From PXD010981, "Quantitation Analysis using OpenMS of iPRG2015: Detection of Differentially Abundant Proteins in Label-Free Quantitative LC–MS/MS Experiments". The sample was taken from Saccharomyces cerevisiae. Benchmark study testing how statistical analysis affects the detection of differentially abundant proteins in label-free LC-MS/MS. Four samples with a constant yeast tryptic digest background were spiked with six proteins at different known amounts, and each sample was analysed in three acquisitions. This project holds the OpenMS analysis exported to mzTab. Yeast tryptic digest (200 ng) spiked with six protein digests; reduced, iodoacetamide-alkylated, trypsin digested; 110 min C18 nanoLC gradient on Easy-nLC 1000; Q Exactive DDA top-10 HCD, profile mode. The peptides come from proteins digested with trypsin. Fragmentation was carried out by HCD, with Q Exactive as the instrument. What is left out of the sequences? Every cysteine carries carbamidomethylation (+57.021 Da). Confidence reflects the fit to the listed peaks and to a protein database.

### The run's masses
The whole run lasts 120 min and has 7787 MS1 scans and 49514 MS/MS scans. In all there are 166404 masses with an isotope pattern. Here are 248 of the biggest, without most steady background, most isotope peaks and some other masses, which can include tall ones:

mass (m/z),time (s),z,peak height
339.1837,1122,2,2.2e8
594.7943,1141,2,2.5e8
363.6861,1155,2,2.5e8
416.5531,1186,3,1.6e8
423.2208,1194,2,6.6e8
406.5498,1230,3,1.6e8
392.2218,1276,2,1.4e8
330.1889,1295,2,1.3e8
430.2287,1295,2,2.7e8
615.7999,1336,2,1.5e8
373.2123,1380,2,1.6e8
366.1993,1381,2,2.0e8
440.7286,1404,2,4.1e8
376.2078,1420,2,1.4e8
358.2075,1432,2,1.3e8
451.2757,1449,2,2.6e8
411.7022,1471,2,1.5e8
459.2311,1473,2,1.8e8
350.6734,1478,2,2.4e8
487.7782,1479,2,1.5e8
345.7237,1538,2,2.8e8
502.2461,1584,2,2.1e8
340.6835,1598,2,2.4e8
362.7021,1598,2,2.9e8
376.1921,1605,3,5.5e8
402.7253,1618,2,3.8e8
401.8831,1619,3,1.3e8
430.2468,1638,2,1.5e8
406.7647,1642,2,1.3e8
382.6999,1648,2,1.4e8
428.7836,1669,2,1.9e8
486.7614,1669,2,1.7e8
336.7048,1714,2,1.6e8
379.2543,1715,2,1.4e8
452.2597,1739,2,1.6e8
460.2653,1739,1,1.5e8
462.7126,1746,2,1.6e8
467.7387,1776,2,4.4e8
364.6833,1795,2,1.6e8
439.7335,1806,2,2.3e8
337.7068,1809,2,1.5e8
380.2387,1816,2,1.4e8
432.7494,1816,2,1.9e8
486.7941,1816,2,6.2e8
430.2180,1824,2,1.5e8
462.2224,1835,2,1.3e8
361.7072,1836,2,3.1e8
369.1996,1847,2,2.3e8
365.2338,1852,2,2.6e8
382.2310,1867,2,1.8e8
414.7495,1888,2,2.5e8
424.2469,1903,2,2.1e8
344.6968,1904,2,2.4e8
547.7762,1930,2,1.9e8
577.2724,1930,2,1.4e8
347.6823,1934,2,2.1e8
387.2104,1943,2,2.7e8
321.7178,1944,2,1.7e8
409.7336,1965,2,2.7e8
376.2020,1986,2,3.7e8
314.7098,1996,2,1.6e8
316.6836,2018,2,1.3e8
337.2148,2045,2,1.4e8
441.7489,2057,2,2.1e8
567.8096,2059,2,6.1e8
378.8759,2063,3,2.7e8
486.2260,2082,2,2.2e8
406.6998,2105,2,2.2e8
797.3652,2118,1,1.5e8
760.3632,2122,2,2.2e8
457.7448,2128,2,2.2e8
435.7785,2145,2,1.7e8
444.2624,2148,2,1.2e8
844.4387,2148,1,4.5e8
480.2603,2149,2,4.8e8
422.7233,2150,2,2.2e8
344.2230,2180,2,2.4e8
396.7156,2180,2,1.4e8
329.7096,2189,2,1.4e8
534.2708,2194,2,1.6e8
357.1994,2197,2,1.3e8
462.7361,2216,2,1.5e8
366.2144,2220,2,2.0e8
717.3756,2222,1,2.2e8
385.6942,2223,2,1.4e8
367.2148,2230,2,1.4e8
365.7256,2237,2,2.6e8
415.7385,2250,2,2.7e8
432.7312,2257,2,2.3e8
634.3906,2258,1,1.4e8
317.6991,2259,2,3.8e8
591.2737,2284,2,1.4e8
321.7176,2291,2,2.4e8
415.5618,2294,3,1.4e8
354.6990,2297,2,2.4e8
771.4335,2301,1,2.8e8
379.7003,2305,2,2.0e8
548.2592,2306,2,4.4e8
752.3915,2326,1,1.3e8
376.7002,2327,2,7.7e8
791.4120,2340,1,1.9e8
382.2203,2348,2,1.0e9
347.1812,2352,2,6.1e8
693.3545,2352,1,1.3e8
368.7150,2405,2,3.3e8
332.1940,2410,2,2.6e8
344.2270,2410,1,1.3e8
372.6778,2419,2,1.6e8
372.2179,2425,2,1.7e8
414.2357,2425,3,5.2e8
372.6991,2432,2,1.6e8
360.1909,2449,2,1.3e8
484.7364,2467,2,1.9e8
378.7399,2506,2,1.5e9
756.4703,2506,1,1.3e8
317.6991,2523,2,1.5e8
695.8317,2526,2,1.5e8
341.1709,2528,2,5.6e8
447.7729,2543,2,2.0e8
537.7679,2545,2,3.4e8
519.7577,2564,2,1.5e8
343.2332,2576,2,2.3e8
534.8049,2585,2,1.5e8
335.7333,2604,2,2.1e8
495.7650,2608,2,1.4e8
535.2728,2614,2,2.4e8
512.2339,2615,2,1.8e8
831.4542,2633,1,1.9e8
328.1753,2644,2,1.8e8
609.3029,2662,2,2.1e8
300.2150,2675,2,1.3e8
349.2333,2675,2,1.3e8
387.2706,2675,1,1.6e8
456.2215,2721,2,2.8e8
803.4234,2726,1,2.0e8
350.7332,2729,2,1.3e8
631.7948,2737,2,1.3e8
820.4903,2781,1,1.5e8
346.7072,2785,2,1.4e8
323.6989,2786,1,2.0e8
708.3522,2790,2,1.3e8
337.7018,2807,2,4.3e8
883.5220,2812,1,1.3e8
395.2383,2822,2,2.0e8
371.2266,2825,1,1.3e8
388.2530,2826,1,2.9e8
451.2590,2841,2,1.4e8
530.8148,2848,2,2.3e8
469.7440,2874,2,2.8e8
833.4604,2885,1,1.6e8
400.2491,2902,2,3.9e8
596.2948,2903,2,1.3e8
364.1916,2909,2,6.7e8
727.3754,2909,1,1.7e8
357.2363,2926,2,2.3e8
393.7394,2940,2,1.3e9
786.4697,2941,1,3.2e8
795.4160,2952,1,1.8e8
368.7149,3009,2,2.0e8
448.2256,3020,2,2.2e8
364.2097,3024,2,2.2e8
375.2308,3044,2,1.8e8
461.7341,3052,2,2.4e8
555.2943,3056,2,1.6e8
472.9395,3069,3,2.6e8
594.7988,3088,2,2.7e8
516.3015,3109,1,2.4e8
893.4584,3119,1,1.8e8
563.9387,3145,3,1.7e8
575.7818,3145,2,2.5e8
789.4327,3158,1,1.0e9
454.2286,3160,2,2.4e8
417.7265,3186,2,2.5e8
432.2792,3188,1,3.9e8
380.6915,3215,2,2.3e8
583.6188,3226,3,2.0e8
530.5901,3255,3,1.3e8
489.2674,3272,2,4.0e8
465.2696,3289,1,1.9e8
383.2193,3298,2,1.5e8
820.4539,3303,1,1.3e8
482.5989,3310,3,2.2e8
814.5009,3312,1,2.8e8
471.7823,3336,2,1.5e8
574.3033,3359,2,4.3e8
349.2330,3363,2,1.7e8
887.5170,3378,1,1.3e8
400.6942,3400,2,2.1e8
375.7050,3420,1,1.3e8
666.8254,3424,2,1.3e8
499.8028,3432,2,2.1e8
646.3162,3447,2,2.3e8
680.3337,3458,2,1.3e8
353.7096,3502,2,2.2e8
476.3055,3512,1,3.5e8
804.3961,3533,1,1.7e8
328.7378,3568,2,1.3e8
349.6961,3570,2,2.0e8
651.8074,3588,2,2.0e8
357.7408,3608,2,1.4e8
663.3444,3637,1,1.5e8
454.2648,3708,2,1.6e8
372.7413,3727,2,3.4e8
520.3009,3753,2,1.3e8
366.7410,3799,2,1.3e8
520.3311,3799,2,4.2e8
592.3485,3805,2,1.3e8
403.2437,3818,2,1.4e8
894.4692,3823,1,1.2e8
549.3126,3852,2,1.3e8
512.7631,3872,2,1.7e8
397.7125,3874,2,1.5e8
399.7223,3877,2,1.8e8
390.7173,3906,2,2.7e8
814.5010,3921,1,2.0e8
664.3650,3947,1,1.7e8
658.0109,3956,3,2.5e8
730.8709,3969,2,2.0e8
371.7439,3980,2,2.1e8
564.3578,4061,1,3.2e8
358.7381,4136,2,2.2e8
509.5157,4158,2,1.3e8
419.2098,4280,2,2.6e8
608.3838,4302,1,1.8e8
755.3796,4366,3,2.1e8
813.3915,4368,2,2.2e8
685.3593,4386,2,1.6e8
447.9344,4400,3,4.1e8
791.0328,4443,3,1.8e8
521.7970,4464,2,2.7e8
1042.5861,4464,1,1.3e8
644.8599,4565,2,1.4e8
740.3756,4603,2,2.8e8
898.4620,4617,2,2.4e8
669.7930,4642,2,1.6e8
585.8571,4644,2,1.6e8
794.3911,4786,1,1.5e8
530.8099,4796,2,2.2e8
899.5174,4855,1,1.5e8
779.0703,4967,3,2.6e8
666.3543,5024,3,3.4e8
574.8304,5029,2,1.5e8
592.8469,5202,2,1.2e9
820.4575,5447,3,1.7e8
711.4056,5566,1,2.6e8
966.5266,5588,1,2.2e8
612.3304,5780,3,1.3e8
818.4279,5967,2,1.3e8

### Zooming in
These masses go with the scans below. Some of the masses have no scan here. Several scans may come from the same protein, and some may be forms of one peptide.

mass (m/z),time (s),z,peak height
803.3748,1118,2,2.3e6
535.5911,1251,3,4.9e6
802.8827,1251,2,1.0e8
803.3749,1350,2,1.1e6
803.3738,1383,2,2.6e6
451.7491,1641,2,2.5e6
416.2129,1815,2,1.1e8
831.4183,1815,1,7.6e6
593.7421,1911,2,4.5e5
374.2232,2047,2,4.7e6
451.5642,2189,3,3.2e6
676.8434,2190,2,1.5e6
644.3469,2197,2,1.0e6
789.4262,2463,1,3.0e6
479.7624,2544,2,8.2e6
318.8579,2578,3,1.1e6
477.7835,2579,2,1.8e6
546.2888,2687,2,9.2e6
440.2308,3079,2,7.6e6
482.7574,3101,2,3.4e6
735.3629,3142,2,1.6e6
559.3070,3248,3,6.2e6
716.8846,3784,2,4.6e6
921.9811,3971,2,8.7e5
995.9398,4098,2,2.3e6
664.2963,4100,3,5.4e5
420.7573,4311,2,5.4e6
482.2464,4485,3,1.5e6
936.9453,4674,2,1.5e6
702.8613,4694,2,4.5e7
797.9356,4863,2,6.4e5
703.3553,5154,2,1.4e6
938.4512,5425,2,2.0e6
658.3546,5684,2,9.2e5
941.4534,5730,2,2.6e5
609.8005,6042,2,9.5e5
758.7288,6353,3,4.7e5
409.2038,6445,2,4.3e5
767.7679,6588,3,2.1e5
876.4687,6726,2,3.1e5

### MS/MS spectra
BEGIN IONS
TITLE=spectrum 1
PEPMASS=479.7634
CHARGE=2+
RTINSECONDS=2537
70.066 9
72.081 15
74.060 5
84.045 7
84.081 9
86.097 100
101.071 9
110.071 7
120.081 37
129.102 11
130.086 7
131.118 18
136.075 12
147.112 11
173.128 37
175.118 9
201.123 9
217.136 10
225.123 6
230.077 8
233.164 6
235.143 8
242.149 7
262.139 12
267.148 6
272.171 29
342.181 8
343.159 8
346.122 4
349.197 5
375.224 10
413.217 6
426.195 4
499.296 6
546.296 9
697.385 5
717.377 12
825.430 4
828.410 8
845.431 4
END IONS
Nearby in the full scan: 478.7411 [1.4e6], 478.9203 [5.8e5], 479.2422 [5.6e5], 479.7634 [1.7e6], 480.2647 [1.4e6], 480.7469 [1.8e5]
Putative peptide: LQDNIIDK
Probability: 0.99
Other contenders: none in contention
Protein: LSM complex subunit LSM4 (LSM4, P40070)
Fragment assignments:
- imm Q-17, 84.045
- imm K-17, 84.081
- imm L/I, 86.097
- imm Q, 101.071
- y1-18, 129.102
- y1-17, 130.086
- y1, 147.112
- b2-17, 225.123
- b2, 242.149
- y2, 262.139
- internal DNI, 343.159
- y3, 375.224
- b6, 697.385
- y6, 717.377
- y7-17, 828.410
- y7, 845.431

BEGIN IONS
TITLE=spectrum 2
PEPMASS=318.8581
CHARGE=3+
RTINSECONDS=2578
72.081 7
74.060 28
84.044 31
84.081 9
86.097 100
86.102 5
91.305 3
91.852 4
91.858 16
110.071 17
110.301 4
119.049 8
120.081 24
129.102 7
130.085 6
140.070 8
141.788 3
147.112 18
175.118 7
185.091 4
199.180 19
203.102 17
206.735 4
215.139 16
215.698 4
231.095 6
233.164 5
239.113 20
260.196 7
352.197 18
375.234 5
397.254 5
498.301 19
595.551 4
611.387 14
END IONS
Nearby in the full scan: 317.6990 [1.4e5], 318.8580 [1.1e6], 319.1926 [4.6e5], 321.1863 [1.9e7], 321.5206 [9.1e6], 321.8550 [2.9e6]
Putative peptide: TELITHLK
Probability: 0.99
Other contenders: none in contention
Protein: Myosin-5 (MYO5, Q04439)
Fragment assignments:
- y1^2, 74.060
- imm E-18, 84.044
- imm K-17, 84.081
- imm L/I, 86.097
- imm H, 110.071
- y1-18, 129.102
- y1-17, 130.085
- y1, 147.112
- a2, 203.102
- internal IT, 215.139
- b2, 231.095
- internal TH, 239.113
- y2, 260.196
- internal ITH, 352.197
- y3, 397.254
- y4, 498.301
- y5, 611.387

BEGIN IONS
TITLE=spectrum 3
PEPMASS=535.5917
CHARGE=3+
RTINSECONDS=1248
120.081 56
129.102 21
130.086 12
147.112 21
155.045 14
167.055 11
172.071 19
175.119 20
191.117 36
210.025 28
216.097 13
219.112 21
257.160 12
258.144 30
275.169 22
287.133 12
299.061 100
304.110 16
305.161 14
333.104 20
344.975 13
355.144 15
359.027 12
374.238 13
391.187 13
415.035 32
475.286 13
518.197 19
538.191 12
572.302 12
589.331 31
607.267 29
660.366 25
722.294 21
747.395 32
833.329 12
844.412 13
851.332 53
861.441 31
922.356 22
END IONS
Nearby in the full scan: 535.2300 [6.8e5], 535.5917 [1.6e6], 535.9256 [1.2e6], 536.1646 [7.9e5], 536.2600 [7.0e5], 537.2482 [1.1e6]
Putative peptide: GNNTANATNSANTVQK
Probability: 0.99
Other contenders: none in contention
Protein: Suppressor protein STM1 (STM1, P39015)
Fragment assignments:
- y1-18, 129.102
- y1-17, 130.086
- y1, 147.112
- b2-17, 155.045
- b2, 172.071
- y2-18, 257.160
- y2-17, 258.144
- y2, 275.169
- internal NTA, 287.133
- y3, 374.238
- y4, 475.286
- y5-17, 572.302
- y5, 589.331
- y6, 660.366
- y7, 747.395
- y8-17, 844.412
- y8, 861.441

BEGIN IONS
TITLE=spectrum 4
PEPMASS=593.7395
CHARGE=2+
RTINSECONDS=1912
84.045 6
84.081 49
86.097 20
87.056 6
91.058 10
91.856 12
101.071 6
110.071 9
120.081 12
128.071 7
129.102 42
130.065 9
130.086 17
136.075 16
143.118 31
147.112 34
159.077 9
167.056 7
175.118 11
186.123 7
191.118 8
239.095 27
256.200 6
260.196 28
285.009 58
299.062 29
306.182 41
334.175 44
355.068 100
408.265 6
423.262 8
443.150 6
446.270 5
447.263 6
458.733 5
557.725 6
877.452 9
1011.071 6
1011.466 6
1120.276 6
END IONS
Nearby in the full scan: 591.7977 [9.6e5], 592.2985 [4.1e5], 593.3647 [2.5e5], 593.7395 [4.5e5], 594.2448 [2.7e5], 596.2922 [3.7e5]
Putative peptide: unidentified

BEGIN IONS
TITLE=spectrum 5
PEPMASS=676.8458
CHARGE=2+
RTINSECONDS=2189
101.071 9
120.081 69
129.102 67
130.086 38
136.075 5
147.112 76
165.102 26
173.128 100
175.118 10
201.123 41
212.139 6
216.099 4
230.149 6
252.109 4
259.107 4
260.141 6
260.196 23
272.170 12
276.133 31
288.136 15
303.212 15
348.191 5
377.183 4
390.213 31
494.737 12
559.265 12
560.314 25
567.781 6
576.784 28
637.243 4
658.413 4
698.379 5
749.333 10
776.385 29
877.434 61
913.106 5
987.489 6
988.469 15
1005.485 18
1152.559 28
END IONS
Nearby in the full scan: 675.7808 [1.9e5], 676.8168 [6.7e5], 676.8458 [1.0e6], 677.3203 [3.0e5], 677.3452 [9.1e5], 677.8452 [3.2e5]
Putative peptide: SIFQTTDQERK
Probability: 0.90
Other contenders: none in contention
Protein: Phosphoacetylglucosamine mutase (PCM1, P38628)
Fragment assignments:
- imm Q, 101.071
- imm F, 120.081
- y1-18, 129.102
- y1-17, 130.086
- y1, 147.112
- a2, 173.128
- b2, 201.123
- internal FQ, 276.133
- y2, 303.212
- b3, 348.191
- internal FQT, 377.183
- y8-17^2, 494.737
- y4, 560.314
- y9-18^2, 567.781
- y9^2, 576.784
- y6, 776.385
- y7, 877.434
- y8-18, 987.489
- y8-17, 988.469
- y8, 1005.485
- y9, 1152.559

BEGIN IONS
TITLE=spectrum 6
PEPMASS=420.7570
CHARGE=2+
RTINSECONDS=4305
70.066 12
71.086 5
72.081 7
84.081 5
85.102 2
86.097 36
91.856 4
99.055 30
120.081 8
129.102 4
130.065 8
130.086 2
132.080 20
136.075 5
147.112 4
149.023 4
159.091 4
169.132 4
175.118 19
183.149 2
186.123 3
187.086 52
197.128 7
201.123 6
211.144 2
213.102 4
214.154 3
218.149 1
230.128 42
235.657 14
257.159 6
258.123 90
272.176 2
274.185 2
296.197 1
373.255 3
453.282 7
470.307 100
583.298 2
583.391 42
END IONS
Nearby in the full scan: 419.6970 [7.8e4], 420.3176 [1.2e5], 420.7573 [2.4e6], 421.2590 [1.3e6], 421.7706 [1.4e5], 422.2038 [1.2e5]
Putative peptide: AWLPVVR
Probability: 0.99
Other contenders: none in contention
Protein: Glutamine--fructose-6-phosphate aminotransferase [isomerizing] (GFA1, P14742)
Fragment assignments:
- imm P, 70.066
- imm V, 72.081
- imm L/I, 86.097
- imm W, 159.091
- internal PV-28, 169.132
- y1, 175.118
- internal LP-28, 183.149
- internal PV, 197.128
- internal LP, 211.144
- a2, 230.128
- y4^2, 235.657
- y2-17, 257.159
- b2, 258.123
- y2, 274.185
- internal PVV, 296.197
- y3, 373.255
- y4-17, 453.282
- y4, 470.307
- y5, 583.391

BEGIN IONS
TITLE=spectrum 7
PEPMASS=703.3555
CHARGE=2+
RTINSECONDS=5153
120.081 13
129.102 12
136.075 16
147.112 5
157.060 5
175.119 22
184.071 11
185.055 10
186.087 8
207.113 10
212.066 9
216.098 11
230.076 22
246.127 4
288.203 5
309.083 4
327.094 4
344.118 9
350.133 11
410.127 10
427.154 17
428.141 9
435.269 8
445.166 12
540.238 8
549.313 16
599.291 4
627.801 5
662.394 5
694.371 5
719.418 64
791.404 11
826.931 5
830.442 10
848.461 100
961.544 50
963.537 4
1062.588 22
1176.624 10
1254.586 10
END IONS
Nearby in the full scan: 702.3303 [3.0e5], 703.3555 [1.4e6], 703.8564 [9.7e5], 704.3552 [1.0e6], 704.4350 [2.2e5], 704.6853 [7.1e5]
Putative peptide: N[Deamidated]NNTIEGLNFIR
Probability: 0.55
Other contenders: NN[Deamidated]NTIEGLNFIR (0.45)
Protein: Protein HRI1 (HRI1, Q05905)
Fragment assignments under the best match:
- imm F, 120.081
- y1, 175.119
- b2-18, 212.066
- internal NT, 216.098
- b2, 230.076
- y2, 288.203
- b3-17, 327.094
- b3, 344.118
- b4-18, 427.154
- b4-17, 428.141
- y3, 435.269
- b4, 445.166
- b5-18, 540.238
- y4, 549.313
- y5, 662.394
- y6, 719.418
- y7-18, 830.442
- y7, 848.461
- y8, 961.544
- y9, 1062.588
- y10, 1176.624

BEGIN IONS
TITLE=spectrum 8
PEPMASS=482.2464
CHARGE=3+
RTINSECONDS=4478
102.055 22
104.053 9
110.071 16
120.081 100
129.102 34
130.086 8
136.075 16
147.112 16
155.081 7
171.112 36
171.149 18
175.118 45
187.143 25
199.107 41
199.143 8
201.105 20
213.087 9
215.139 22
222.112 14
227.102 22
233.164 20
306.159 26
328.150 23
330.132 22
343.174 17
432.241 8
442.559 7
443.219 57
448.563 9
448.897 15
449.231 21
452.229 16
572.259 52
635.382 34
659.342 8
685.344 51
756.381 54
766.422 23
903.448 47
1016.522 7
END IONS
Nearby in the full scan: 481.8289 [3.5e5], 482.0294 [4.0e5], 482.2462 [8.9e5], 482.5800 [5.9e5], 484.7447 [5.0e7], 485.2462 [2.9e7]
Putative peptide: TPETLFALEHMR
Probability: 0.99
Other contenders: none in contention
Protein: Myosin-5 (MYO5, Q04439)
Fragment assignments:
- imm E, 102.055
- imm M, 104.053
- imm H, 110.071
- imm F, 120.081
- a2, 171.112
- y1, 175.118
- internal TL-28, 187.143
- b2, 199.107
- internal TL, 215.139
- y3^2, 222.112
- internal PE, 227.102
- y2, 306.159
- b3, 328.150
- y5^2, 343.174
- y3, 443.219
- y11^3, 448.563
- y7^2, 452.229
- y4, 572.259
- internal PETLFA, 659.342
- y5, 685.344
- y6, 756.381
- y7, 903.448

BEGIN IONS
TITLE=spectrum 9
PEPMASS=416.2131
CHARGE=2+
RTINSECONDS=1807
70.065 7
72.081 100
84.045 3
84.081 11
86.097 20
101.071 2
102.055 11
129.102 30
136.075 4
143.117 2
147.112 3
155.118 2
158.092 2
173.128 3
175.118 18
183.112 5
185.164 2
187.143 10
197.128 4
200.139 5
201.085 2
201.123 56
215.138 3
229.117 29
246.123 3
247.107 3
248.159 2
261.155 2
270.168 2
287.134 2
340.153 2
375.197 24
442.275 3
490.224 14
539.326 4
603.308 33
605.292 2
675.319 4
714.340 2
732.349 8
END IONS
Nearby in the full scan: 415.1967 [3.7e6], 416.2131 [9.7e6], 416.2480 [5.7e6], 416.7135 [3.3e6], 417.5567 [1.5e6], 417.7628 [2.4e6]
Putative peptide: VELDAER
Probability: 0.99
Other contenders: none in contention
Protein: Suppressor protein STM1 (STM1, P39015)
Fragment assignments:
- imm V, 72.081
- imm E-18, 84.045
- imm L/I, 86.097
- imm E, 102.055
- y1-17, 158.092
- y1, 175.118
- internal AE, 201.085
- a2, 201.123
- b2, 229.117
- y2-17, 287.134
- y3, 375.197
- y4, 490.224
- y5, 603.308
- y6-18, 714.340
- y6, 732.349

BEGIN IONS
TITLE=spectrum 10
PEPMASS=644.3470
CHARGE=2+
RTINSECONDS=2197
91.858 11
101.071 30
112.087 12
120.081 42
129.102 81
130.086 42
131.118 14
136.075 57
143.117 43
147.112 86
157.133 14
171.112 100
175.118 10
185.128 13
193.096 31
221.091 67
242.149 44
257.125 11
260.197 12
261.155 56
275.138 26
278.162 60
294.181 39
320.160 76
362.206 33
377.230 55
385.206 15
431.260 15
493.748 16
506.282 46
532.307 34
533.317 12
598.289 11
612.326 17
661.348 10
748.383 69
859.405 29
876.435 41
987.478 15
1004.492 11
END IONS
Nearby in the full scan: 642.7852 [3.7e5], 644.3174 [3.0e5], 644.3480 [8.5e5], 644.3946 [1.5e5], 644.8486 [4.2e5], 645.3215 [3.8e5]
Putative peptide: VALQQSETAVNK
Probability: 0.99
Other contenders: none in contention
Protein: Protein NNF2 (NNF2, P53253)
Fragment assignments:
- imm Q, 101.071
- y1-18, 129.102
- y1-17, 130.086
- a2, 143.117
- y1, 147.112
- internal AL-28, 157.133
- b2, 171.112
- internal AL, 185.128
- internal LQ, 242.149
- internal QQ, 257.125
- y2, 261.155
- y4, 431.260
- y9-18^2, 493.748
- y5, 532.307
- y6, 661.348
- y7, 748.383
- y8-17, 859.405
- y8, 876.435
- y9-17, 987.478
- y9, 1004.492

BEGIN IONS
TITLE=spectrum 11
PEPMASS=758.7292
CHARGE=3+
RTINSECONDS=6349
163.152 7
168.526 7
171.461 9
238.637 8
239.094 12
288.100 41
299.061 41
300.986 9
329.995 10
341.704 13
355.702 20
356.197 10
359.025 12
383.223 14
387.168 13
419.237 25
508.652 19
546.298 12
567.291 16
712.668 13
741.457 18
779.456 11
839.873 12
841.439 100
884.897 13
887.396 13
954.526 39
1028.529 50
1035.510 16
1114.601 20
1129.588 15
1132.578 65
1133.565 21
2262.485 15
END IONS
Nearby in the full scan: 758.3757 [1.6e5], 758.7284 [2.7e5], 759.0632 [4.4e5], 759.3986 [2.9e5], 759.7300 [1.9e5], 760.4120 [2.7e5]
Putative peptide: YVRPPPMLTSPNDFLNWVK
Probability: 0.90
Other contenders: none in contention
Protein: Transposon Ty1-NL2 Gag-Pol polyprotein (TY1B-NL2, Q99337) (or a close relative)
Fragment assignments:
- b6^2, 355.702
- b3, 419.237
- y4, 546.298
- b7, 841.439
- b8, 954.526
- y8, 1035.510
- y9, 1132.578

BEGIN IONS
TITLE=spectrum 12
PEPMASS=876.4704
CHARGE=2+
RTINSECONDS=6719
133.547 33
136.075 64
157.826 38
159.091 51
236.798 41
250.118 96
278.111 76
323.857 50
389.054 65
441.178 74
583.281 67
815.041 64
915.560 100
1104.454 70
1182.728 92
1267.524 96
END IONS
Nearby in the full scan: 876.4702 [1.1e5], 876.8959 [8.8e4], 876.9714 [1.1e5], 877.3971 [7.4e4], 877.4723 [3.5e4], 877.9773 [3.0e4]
Putative peptide: NYYEPGIPLILNFAK
Probability: 0.90
Other contenders: none in contention
Protein: Cell division control protein 25 (CDC25, P04821)
Fragment assignments:
- imm Y, 136.075
- a2, 250.118
- b2, 278.111
- b3, 441.178
- y8, 915.560
- y11, 1182.728

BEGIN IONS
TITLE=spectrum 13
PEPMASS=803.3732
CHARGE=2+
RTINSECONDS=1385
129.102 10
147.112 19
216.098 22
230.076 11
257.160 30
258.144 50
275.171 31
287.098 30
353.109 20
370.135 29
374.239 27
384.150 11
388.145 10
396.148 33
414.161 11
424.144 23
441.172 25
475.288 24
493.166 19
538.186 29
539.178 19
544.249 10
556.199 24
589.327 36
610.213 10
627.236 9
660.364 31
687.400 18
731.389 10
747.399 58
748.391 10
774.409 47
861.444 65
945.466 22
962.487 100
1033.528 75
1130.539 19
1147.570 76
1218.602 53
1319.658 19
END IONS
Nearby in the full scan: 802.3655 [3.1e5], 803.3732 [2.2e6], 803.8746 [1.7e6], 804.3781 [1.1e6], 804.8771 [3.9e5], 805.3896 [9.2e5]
Compared with scan 3, this peptide measures about 0.98 Da heavier. Recurring here: that scan's y1, y2, y3, y4, y5, y6, y7 and y8.
Putative peptide: GN[Deamidated]NTANATNSANTVQK
Probability: 0.80
Other contenders: GNN[Deamidated]TANATNSANTVQK (0.20)
Protein: Suppressor protein STM1 (STM1, P39015)
Fragment assignments under the best match:
- y1-18, 129.102
- y1, 147.112
- internal NT, 216.098
- internal N[Deamidated]N, 230.076
- y2-18, 257.160
- y2-17, 258.144
- y2, 275.171
- b3, 287.098
- b4-18, 370.135
- y3, 374.239
- b4, 388.145
- b5-18, 441.172
- y4, 475.288
- b6-17, 556.199
- y5, 589.327
- b7-17, 627.236
- y6, 660.364
- y7, 747.399
- y8, 861.444
- y9-17, 945.466
- y9, 962.487
- y10, 1033.528
- y11-17, 1130.539
- y11, 1147.570
- y12, 1218.602
- y13, 1319.658

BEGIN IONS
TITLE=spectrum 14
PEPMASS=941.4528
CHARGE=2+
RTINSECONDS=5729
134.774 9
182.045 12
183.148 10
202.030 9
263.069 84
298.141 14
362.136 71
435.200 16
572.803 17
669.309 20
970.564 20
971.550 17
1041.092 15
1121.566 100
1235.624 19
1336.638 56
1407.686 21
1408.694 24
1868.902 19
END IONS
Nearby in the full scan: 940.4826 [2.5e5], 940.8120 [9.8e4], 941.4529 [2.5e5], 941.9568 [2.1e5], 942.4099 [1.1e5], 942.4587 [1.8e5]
Putative peptide: DM[Oxidation]VLATNPLLESFGCAK
Probability: 0.99
Other contenders: none in contention
Protein: Myosin-5 (MYO5, Q04439) (or a close relative)
Fragment assignments:
- b2, 263.069
- b3-64, 298.141
- b3, 362.136
- y4, 435.200
- y6, 669.309
- y10, 1121.566
- y11, 1235.624
- y12, 1336.638
- y13, 1407.686
- y13+i, 1408.694

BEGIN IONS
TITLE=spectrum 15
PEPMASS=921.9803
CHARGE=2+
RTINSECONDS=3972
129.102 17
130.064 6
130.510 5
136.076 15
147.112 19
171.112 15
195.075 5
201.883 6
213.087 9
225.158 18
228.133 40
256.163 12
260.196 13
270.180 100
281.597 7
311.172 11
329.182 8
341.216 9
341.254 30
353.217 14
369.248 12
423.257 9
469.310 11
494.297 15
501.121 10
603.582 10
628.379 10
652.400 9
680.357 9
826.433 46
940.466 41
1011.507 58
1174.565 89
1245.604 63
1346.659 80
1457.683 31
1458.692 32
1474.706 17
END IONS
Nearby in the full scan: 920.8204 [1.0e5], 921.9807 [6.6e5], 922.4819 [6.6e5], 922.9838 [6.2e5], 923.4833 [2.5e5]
Putative peptide: IGVVQTAYANGSSTAYIK
Probability: 0.99
Other contenders: none in contention
Protein: Phosphoacetylglucosamine mutase (PCM1, P38628)
Fragment assignments:
- y1-18, 129.102
- imm Y, 136.076
- y1, 147.112
- b2, 171.112
- internal VQ, 228.133
- internal GVV, 256.163
- y2, 260.196
- b3, 270.180
- internal VQT-18, 311.172
- internal VQT, 329.182
- a4, 341.254
- b4, 369.248
- y3, 423.257
- y4, 494.297
- y8, 826.433
- y9, 940.466
- y10, 1011.507
- y11, 1174.565
- y12, 1245.604
- y13, 1346.659
- y14-17, 1457.683
- y14-17+i, 1458.692
- y14, 1474.706

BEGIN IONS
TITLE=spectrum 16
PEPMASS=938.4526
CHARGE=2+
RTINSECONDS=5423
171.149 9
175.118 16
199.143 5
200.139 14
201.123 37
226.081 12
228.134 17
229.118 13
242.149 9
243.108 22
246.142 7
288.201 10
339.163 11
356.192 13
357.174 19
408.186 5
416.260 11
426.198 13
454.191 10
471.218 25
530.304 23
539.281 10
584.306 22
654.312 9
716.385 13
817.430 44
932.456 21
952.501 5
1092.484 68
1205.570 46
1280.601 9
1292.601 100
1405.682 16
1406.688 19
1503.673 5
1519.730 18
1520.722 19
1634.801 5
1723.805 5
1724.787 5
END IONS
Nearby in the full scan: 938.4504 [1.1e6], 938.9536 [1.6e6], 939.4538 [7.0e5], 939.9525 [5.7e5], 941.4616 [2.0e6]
Putative peptide: DLQNLSICDTWNQLR
Probability: 0.99
Other contenders: none in contention
Protein: Saccharolysin (PRD1, P25375)
Fragment assignments:
- y1, 175.118
- internal NL-28, 200.139
- a2, 201.123
- internal NL, 228.134
- b2, 229.118
- internal LQ, 242.149
- internal QN, 243.108
- y2, 288.201
- b3-18, 339.163
- internal LQN, 356.192
- b3, 357.174
- y3, 416.260
- b4-17, 454.191
- b4, 471.218
- y4, 530.304
- b5, 584.306
- b6-17, 654.312
- y5, 716.385
- y6, 817.430
- y7, 932.456
- y8, 1092.484
- y9, 1205.570
- y10, 1292.601
- y11, 1405.682
- y11+i, 1406.688
- y12, 1519.730
- y12+i, 1520.722

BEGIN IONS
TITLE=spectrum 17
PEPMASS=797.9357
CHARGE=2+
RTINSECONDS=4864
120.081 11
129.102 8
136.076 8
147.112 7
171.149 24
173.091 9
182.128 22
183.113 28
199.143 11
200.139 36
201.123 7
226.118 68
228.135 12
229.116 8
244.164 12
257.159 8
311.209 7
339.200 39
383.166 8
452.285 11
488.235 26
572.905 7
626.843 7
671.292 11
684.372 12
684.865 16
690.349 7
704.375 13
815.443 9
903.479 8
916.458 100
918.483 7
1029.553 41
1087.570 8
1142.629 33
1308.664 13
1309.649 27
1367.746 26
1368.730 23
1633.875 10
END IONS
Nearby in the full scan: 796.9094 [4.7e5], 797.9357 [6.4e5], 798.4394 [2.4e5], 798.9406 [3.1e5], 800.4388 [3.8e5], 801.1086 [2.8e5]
Putative peptide: QVPQILPLEESDVK
Probability: 0.90
Other contenders: none in contention
Protein: RQC trigger complex subunit RQT4 (RQT4, P36119)
Fragment assignments:
- y1-18, 129.102
- y1, 147.112
- a2, 200.139
- b2, 228.135
- internal PQI, 339.200
- internal PQIL, 452.285
- y11-18^2, 626.843
- internal PLEESD, 671.292
- y12^2, 684.372
- y8, 916.458
- y9, 1029.553
- y10, 1142.629
- y12, 1367.746

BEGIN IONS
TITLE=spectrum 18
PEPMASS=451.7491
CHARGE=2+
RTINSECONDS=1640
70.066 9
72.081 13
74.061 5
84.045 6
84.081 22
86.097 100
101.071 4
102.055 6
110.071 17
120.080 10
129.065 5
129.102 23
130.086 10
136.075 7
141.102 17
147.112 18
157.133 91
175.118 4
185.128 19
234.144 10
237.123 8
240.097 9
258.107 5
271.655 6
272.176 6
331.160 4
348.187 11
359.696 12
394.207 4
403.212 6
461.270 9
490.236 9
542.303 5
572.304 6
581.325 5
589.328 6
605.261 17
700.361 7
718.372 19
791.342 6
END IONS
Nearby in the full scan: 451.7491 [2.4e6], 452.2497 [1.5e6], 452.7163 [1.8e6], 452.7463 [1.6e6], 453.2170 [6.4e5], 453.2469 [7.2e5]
Putative peptide: AIEQLNSK
Probability: 0.99
Other contenders: none in contention
Protein: Elongation factor G, mitochondrial (MEF1, P25039)
Fragment assignments:
- imm E-18, 84.045
- imm K-17, 84.081
- imm L/I, 86.097
- imm Q, 101.071
- imm E, 102.055
- y1-18, 129.102
- y1-17, 130.086
- y1, 147.112
- a2, 157.133
- b2, 185.128
- y2, 234.144
- internal EQ-18, 240.097
- internal EQ, 258.107
- y3-17, 331.160
- y3, 348.187
- y4, 461.270
- y5-17, 572.304
- y5, 589.328
- y6-18, 700.361
- y6, 718.372

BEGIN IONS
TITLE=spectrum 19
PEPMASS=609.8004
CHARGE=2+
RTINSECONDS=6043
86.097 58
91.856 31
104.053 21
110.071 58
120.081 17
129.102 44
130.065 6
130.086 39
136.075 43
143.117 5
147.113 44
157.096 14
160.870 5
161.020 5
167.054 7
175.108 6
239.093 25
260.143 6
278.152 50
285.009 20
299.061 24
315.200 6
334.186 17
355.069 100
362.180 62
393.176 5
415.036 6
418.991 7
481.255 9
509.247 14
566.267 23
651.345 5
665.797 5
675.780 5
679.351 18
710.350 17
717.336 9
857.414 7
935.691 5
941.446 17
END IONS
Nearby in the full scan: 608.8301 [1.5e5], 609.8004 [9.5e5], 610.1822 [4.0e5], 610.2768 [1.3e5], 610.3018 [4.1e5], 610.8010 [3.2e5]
Putative peptide: [Gln->pyro-Glu]-QLHFGLFDMK
Probability: 0.99
Other contenders: none in contention
Protein: Saccharolysin (PRD1, P25375)
Fragment assignments:
- imm L/I, 86.097
- imm M, 104.053
- imm H, 110.071
- imm F, 120.081
- y1-18, 129.102
- y1-17, 130.086
- y1, 147.113
- y2-18, 260.143
- y2, 278.152
- a3, 334.186
- b3, 362.180
- y3, 393.176
- a4, 481.255
- b4, 509.247
- b5, 566.267
- b6, 679.351
- y6, 710.350
- y7, 857.414
- b8, 941.446

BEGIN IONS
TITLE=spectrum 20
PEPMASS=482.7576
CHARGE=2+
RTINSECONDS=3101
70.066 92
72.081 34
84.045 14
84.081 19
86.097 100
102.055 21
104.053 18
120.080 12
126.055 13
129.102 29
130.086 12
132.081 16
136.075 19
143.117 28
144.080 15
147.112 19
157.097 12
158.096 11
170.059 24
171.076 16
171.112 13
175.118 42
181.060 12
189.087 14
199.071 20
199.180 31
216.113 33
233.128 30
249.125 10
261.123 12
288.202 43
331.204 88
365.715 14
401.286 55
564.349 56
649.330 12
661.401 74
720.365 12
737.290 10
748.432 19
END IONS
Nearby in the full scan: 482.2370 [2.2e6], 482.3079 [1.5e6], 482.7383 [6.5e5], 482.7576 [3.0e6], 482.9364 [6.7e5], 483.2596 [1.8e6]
Putative peptide: ESSPYLLR
Probability: 0.99
Other contenders: none in contention
Protein: Phosphoacetylglucosamine mutase (PCM1, P38628)
Fragment assignments:
- imm P, 70.066
- imm E-18, 84.045
- imm L/I, 86.097
- a1, 102.055
- imm Y, 136.075
- y1, 175.118
- a2, 189.087
- b2-18, 199.071
- internal PY-28, 233.128
- internal PY, 261.123
- y2, 288.202
- y5^2, 331.204
- y6-18^2, 365.715
- y3, 401.286
- y4, 564.349
- y5, 661.401
- y6, 748.432

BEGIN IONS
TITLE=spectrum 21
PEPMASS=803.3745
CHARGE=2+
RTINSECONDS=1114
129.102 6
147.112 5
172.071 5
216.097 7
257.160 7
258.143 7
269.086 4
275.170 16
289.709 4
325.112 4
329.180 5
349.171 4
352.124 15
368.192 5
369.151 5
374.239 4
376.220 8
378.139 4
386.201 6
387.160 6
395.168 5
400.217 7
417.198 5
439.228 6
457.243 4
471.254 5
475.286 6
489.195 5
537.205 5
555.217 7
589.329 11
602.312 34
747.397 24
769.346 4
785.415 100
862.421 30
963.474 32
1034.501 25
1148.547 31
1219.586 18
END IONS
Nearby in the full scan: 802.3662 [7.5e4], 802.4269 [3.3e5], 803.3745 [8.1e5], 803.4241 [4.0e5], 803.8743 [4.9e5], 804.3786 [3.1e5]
Against scan 3, the neutral mass is about 0.98 Da heavier. The peaks in common include scan 3's b2, y1, y2, y3, y4, y5 and y7. Shifted by that mass: that scan's y8 to 862.421.
Putative peptide: GNNTANATN[Deamidated]SANTVQK
Probability: 0.99
Other contenders: none in contention
Protein: Suppressor protein STM1 (STM1, P39015)
Fragment assignments:
- y1-18, 129.102
- y1, 147.112
- b2, 172.071
- internal NT, 216.097
- y2-18, 257.160
- y2-17, 258.143
- b3-17, 269.086
- y2, 275.170
- internal TVQ, 329.180
- b4-18, 369.151
- y3, 374.239
- internal ANTV, 386.201
- b4, 387.160
- y4, 475.286
- b6-17, 555.217
- y5, 589.329
- y7, 747.397
- y8, 862.421
- y9, 963.474
- y10, 1034.501
- y11, 1148.547
- y12, 1219.586

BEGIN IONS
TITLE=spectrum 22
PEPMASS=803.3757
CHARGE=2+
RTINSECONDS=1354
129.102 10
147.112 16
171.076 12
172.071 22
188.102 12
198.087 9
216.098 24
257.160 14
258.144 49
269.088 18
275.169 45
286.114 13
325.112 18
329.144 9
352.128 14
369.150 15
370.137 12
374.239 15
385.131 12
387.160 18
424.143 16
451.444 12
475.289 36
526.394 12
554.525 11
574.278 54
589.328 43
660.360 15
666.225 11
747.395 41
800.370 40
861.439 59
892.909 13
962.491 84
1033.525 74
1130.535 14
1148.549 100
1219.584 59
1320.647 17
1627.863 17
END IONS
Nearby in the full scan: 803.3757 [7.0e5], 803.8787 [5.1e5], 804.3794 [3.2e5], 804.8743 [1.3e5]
The same precursor as scan 21, but 4 min later. A modification may sit on another residue here, which would move the fragments between the two sites. Shared peaks include scan 21's y1, y2, y3, y4, y5, y7, y11 and y12.
Putative peptide: GNNTAN[Deamidated]ATNSANTVQK
Probability: 0.99
Other contenders: none in contention
Protein: Suppressor protein STM1 (STM1, P39015)
Fragment assignments:
- y1-18, 129.102
- y1, 147.112
- b2, 172.071
- internal NT-28, 188.102
- internal NT-18, 198.087
- internal NT, 216.098
- y2-18, 257.160
- y2-17, 258.144
- b3-17, 269.088
- y2, 275.169
- b3, 286.114
- b4-18, 369.150
- b4-17, 370.137
- y3, 374.239
- b4, 387.160
- y4, 475.289
- y5, 589.328
- y6, 660.360
- y7, 747.395
- y8, 861.439
- y9, 962.491
- y10, 1033.525
- y11-18, 1130.535
- y11, 1148.549
- y12, 1219.584
- y13, 1320.647

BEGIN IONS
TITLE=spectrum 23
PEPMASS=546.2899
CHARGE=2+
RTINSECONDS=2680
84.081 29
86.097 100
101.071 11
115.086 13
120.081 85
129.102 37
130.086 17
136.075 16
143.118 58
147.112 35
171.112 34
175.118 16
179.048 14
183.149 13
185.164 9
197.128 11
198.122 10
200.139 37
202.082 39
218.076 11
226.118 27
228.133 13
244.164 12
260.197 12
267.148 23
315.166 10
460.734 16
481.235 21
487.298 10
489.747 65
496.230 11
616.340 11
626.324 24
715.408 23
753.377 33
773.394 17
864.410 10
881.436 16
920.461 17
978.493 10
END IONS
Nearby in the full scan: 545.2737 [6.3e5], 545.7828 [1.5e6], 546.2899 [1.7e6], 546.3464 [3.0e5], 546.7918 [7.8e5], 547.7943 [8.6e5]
Putative peptide: IPQSYENLK
Probability: 0.99
Other contenders: none in contention
Protein: Protein HRI1 (HRI1, Q05905)
Fragment assignments:
- imm K-17, 84.081
- imm L/I, 86.097
- imm Q, 101.071
- y1-18, 129.102
- y1-17, 130.086
- imm Y, 136.075
- y1, 147.112
- a2, 183.149
- y2, 260.197
- y8-17^2, 481.235
- y8^2, 489.747
- y6, 753.377
- y7-17, 864.410
- y7, 881.436
- y8, 978.493

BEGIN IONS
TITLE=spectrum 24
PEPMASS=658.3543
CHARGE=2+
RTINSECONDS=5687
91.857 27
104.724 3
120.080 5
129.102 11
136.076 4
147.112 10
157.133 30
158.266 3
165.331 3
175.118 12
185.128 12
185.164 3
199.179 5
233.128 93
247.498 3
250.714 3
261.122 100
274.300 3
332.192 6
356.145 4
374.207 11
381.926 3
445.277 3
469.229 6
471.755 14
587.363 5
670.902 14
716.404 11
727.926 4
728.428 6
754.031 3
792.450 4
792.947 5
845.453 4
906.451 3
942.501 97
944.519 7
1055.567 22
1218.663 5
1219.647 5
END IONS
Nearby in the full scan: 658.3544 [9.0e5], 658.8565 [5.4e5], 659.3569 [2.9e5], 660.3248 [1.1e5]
Putative peptide: PYLPEEILWR
Probability: 0.99
Other contenders: none in contention
Protein: Asparagine synthetase [glutamine-hydrolyzing] 1 (ASN1, P49089) (or a close relative)
Fragment assignments:
- imm Y, 136.076
- y1, 175.118
- a2, 233.128
- b2, 261.122
- internal PEE, 356.145
- b3, 374.207
- internal LPEE, 469.229
- y7^2, 471.755
- y4, 587.363
- y5, 716.404
- y6, 845.453
- y7, 942.501
- y9, 1218.663

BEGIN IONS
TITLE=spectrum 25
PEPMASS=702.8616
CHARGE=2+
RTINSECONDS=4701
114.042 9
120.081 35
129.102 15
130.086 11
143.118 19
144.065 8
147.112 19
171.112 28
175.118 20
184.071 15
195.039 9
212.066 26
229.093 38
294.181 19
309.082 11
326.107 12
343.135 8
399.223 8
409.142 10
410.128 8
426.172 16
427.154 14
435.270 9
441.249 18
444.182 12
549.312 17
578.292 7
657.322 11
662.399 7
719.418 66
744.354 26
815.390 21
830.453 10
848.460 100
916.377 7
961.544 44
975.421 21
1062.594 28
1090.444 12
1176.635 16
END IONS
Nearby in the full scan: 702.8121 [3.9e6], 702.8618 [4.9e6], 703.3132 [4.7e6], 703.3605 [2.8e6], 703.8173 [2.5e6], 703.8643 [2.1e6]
Putative peptide: NNNTIEGLNFIR
Probability: 0.99
Other contenders: none in contention
Protein: Protein HRI1 (HRI1, Q05905)
Fragment assignments:
- imm F, 120.081
- internal GL-28, 143.118
- internal GL, 171.112
- y1, 175.118
- b2-17, 212.066
- b2, 229.093
- b3-17, 326.107
- b3, 343.135
- b4-18, 426.172
- b4-17, 427.154
- y3, 435.270
- b4, 444.182
- y4, 549.312
- y5, 662.399
- y6, 719.418
- y7-18, 830.453
- y7, 848.460
- y8, 961.544
- y9, 1062.594
- y10, 1176.635

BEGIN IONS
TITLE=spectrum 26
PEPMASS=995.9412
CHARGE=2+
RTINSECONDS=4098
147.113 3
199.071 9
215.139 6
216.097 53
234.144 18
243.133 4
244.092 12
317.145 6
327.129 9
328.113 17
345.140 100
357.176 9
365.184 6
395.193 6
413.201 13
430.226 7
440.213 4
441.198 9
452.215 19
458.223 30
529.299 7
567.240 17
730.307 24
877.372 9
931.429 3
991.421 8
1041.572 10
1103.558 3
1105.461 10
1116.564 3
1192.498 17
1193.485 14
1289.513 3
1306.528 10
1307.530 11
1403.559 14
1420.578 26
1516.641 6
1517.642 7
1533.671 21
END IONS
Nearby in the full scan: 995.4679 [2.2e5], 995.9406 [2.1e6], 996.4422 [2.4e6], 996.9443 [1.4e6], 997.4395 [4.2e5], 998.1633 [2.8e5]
Putative peptide: TNEIINNSNNFYDSMSK
Probability: 0.99
Other contenders: none in contention
Protein: Saccharolysin (PRD1, P25375)
Fragment assignments:
- y1, 147.113
- b2-17, 199.071
- internal EI-28, 215.139
- b2, 216.097
- y2, 234.144
- internal EI, 243.133
- internal NE, 244.092
- a3, 317.145
- b3-18, 327.129
- b3-17, 328.113
- b3, 345.140
- internal NEI, 357.176
- y3, 365.184
- a4, 430.226
- b4-18, 440.213
- b4-17, 441.198
- y4, 452.215
- b4, 458.223
- y5, 567.240
- y6, 730.307
- y7, 877.372
- y8, 991.421
- y9, 1105.461
- y10, 1192.498
- y11-17, 1289.513
- y11, 1306.528
- y11+i, 1307.530
- y12-17, 1403.559
- y12, 1420.578
- y13-17, 1516.641
- y13-17+i, 1517.642
- y13, 1533.671

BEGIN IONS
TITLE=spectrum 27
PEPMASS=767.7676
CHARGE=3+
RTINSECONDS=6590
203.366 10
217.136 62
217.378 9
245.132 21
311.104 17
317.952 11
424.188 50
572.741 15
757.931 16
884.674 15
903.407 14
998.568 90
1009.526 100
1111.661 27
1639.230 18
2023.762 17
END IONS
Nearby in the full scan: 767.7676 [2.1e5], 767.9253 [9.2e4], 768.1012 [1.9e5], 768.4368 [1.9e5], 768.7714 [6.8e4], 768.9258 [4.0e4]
Putative peptide: MILEATKPPIVVPIFATGFEK
Probability: 0.60
Other contenders: none in contention
Protein: Tafazzin (TAZ1, Q06510), if the peptide is right
Fragment assignments:
- a2, 217.136
- b2, 245.132
- y14^2, 757.931
- y9, 1009.526

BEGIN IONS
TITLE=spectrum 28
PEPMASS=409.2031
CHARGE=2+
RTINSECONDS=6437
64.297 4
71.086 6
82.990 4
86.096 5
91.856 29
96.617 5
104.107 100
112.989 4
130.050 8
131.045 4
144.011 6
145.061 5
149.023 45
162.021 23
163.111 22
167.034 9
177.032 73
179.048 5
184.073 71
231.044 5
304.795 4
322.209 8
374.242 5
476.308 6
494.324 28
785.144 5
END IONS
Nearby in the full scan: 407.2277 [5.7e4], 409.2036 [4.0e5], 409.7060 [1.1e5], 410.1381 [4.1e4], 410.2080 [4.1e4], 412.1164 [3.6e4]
Putative peptide: not identified

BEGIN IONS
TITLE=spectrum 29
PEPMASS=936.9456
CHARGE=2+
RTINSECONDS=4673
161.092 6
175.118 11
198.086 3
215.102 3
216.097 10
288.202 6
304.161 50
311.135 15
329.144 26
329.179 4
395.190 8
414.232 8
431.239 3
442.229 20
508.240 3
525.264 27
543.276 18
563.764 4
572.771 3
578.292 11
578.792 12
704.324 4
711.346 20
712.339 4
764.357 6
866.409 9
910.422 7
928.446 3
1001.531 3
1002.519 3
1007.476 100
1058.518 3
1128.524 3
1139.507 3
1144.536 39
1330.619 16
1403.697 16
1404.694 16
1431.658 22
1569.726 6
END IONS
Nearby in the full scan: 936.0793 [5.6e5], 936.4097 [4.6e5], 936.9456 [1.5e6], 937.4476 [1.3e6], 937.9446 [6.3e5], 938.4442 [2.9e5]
Putative peptide: [Acetyl]-ATNITWHPNLTYDER
Probability: 0.99
Other contenders: none in contention
Protein: Adenylyl-sulfate kinase (MET14, Q02196)
Fragment assignments:
- y1, 175.118
- internal TN-18, 198.086
- b2, 215.102
- internal TN, 216.097
- y2, 304.161
- b3-18, 311.135
- b3, 329.144
- internal TNI, 329.179
- a4, 414.232
- b4, 442.229
- b5-18, 525.264
- b5, 543.276
- y9-18^2, 563.764
- y9^2, 572.771
- internal PNLTYD, 704.324
- b6-18, 711.346
- y12-17^2, 764.357
- b7, 866.409
- y7, 910.422
- y8, 1007.476
- y9, 1144.536
- y10, 1330.619
- y11, 1431.658
- b13, 1569.726

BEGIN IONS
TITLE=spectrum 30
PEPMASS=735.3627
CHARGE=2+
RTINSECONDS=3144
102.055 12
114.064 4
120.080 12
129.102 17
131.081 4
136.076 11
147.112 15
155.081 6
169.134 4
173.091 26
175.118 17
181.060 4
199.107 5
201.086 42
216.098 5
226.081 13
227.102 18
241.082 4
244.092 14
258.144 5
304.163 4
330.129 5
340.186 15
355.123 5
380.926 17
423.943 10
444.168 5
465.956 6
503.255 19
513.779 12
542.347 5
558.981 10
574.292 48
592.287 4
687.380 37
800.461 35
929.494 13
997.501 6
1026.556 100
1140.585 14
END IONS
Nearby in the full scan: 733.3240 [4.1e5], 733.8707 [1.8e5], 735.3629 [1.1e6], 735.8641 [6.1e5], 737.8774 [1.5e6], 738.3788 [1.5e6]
Putative peptide: AEENPELLAAQER
Probability: 0.99
Other contenders: none in contention
Protein: RQC trigger complex subunit RQT4 (RQT4, P36119)
Fragment assignments:
- imm E, 102.055
- a2, 173.091
- y1, 175.118
- internal PE-28, 199.107
- b2, 201.086
- internal EN-28, 216.098
- internal EN-18, 226.081
- internal PE, 227.102
- internal EN, 244.092
- y2, 304.163
- b3, 330.129
- internal PEL, 340.186
- b4, 444.168
- y4, 503.255
- y9^2, 513.779
- y5, 574.292
- y6, 687.380
- y7, 800.461
- y8, 929.494
- y9, 1026.556
- y10, 1140.585

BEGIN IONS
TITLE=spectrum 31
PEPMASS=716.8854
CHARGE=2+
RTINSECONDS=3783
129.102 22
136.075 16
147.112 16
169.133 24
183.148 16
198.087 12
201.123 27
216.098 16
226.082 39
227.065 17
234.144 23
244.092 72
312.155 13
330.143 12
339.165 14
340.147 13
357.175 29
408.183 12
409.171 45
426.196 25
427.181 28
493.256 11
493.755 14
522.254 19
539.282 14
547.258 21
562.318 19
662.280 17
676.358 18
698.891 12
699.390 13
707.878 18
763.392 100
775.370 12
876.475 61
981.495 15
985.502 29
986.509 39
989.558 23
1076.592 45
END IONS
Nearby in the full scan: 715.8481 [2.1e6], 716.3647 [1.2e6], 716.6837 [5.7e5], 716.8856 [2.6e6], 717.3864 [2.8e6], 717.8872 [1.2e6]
Putative peptide: QDISLISNGGTLSK
Probability: 0.99
Other contenders: none in contention
Protein: Saccharolysin (PRD1, P25375)
Fragment assignments:
- y1-18, 129.102
- y1, 147.112
- internal IS, 201.123
- a2, 216.098
- b2-18, 226.082
- b2-17, 227.065
- y2, 234.144
- b2, 244.092
- internal NGGT, 330.143
- b3-18, 339.165
- b3-17, 340.147
- b3, 357.175
- b4-18, 426.196
- b4-17, 427.181
- b5-18, 539.282
- y6, 562.318
- y7, 676.358
- p-18^2, 707.878
- y8, 763.392
- y9, 876.475
- y10, 989.558
- y11, 1076.592

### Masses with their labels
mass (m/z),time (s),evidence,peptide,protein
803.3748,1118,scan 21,GNNTANATN[Deamidated]SANTVQK,STM1
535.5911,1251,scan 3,GNNTANATNSANTVQK,STM1
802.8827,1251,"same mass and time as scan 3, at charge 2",GNNTANATNSANTVQK,STM1
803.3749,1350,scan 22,GNNTAN[Deamidated]ATNSANTVQK,STM1
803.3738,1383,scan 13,GN[Deamidated]NTANATNSANTVQK (site uncertain),STM1
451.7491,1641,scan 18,AIEQLNSK,MEF1
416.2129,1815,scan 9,VELDAER,STM1
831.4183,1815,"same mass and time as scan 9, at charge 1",VELDAER,STM1
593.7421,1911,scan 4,unknown,-
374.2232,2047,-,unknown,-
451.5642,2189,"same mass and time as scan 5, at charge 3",SIFQTTDQERK,PCM1
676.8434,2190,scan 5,SIFQTTDQERK,PCM1
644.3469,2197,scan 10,VALQQSETAVNK,NNF2
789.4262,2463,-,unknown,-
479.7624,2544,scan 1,LQDNIIDK,LSM4
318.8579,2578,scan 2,TELITHLK,MYO5
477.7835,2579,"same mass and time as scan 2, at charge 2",TELITHLK,MYO5
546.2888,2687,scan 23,IPQSYENLK,HRI1
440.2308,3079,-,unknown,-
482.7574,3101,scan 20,ESSPYLLR,PCM1
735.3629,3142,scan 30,AEENPELLAAQER,RQT4
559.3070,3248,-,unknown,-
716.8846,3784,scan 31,QDISLISNGGTLSK,PRD1
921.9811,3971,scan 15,IGVVQTAYANGSSTAYIK,PCM1
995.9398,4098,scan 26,TNEIINNSNNFYDSMSK,PRD1
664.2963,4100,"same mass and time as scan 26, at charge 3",TNEIINNSNNFYDSMSK,PRD1
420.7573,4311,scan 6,AWLPVVR,GFA1
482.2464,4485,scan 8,TPETLFALEHMR,MYO5
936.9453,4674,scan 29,[Acetyl]-ATNITWHPNLTYDER,MET14
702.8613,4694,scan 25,NNNTIEGLNFIR,HRI1
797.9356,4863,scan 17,QVPQILPLEESDVK,RQT4
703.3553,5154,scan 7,N[Deamidated]NNTIEGLNFIR (site uncertain),HRI1
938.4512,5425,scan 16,DLQNLSICDTWNQLR,PRD1
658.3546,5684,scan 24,PYLPEEILWR,ASN1 (or a close relative)
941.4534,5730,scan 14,DM[Oxidation]VLATNPLLESFGCAK,MYO5 (or a close relative)
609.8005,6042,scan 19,[Gln->pyro-Glu]-QLHFGLFDMK,PRD1
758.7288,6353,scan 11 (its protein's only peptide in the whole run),YVRPPPMLTSPNDFLNWVK,TY1B-NL2 (or a close relative) (rests on one peptide)
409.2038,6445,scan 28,unknown,-
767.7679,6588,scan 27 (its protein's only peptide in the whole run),MILEATKPPIVVPIFATGFEK (uncertain),"TAZ1, if the peptide is right (rests on one peptide)"
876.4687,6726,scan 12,NYYEPGIPLILNFAK,CDC25

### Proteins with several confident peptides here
- Scans 2, 8 and 14: 3 peptides of Myosin-5 (MYO5, Q04439). These scans cover residues 162-178, 703-714 and 900-907 of its 1219 residues. 1 of the peptides could also come from a close relative.
- Scans 3, 9, 13, 21 and 22: 2 peptides of Suppressor protein STM1 (STM1, P39015). These scans cover residues 172-178 and 245-260 of its 273 residues.
- Scans 5, 15 and 20: 3 peptides of Phosphoacetylglucosamine mutase (PCM1, P38628). These scans cover residues 141-148, 346-363 and 486-496 of its 557 residues.
- Scans 7, 23 and 25: 2 peptides of Protein HRI1 (HRI1, Q05905). These scans cover residues 184-195 and 217-225 of its 244 residues.
- Scans 16, 19, 26 and 31: 4 peptides of Saccharolysin (PRD1, P25375). These scans cover residues 54-70, 583-592 and 598-626 of its 712 residues.
- Scans 17 and 30: 2 peptides of RQC trigger complex subunit RQT4 (RQT4, P36119). These scans cover residues 13-26 and 319-331 of its 530 residues.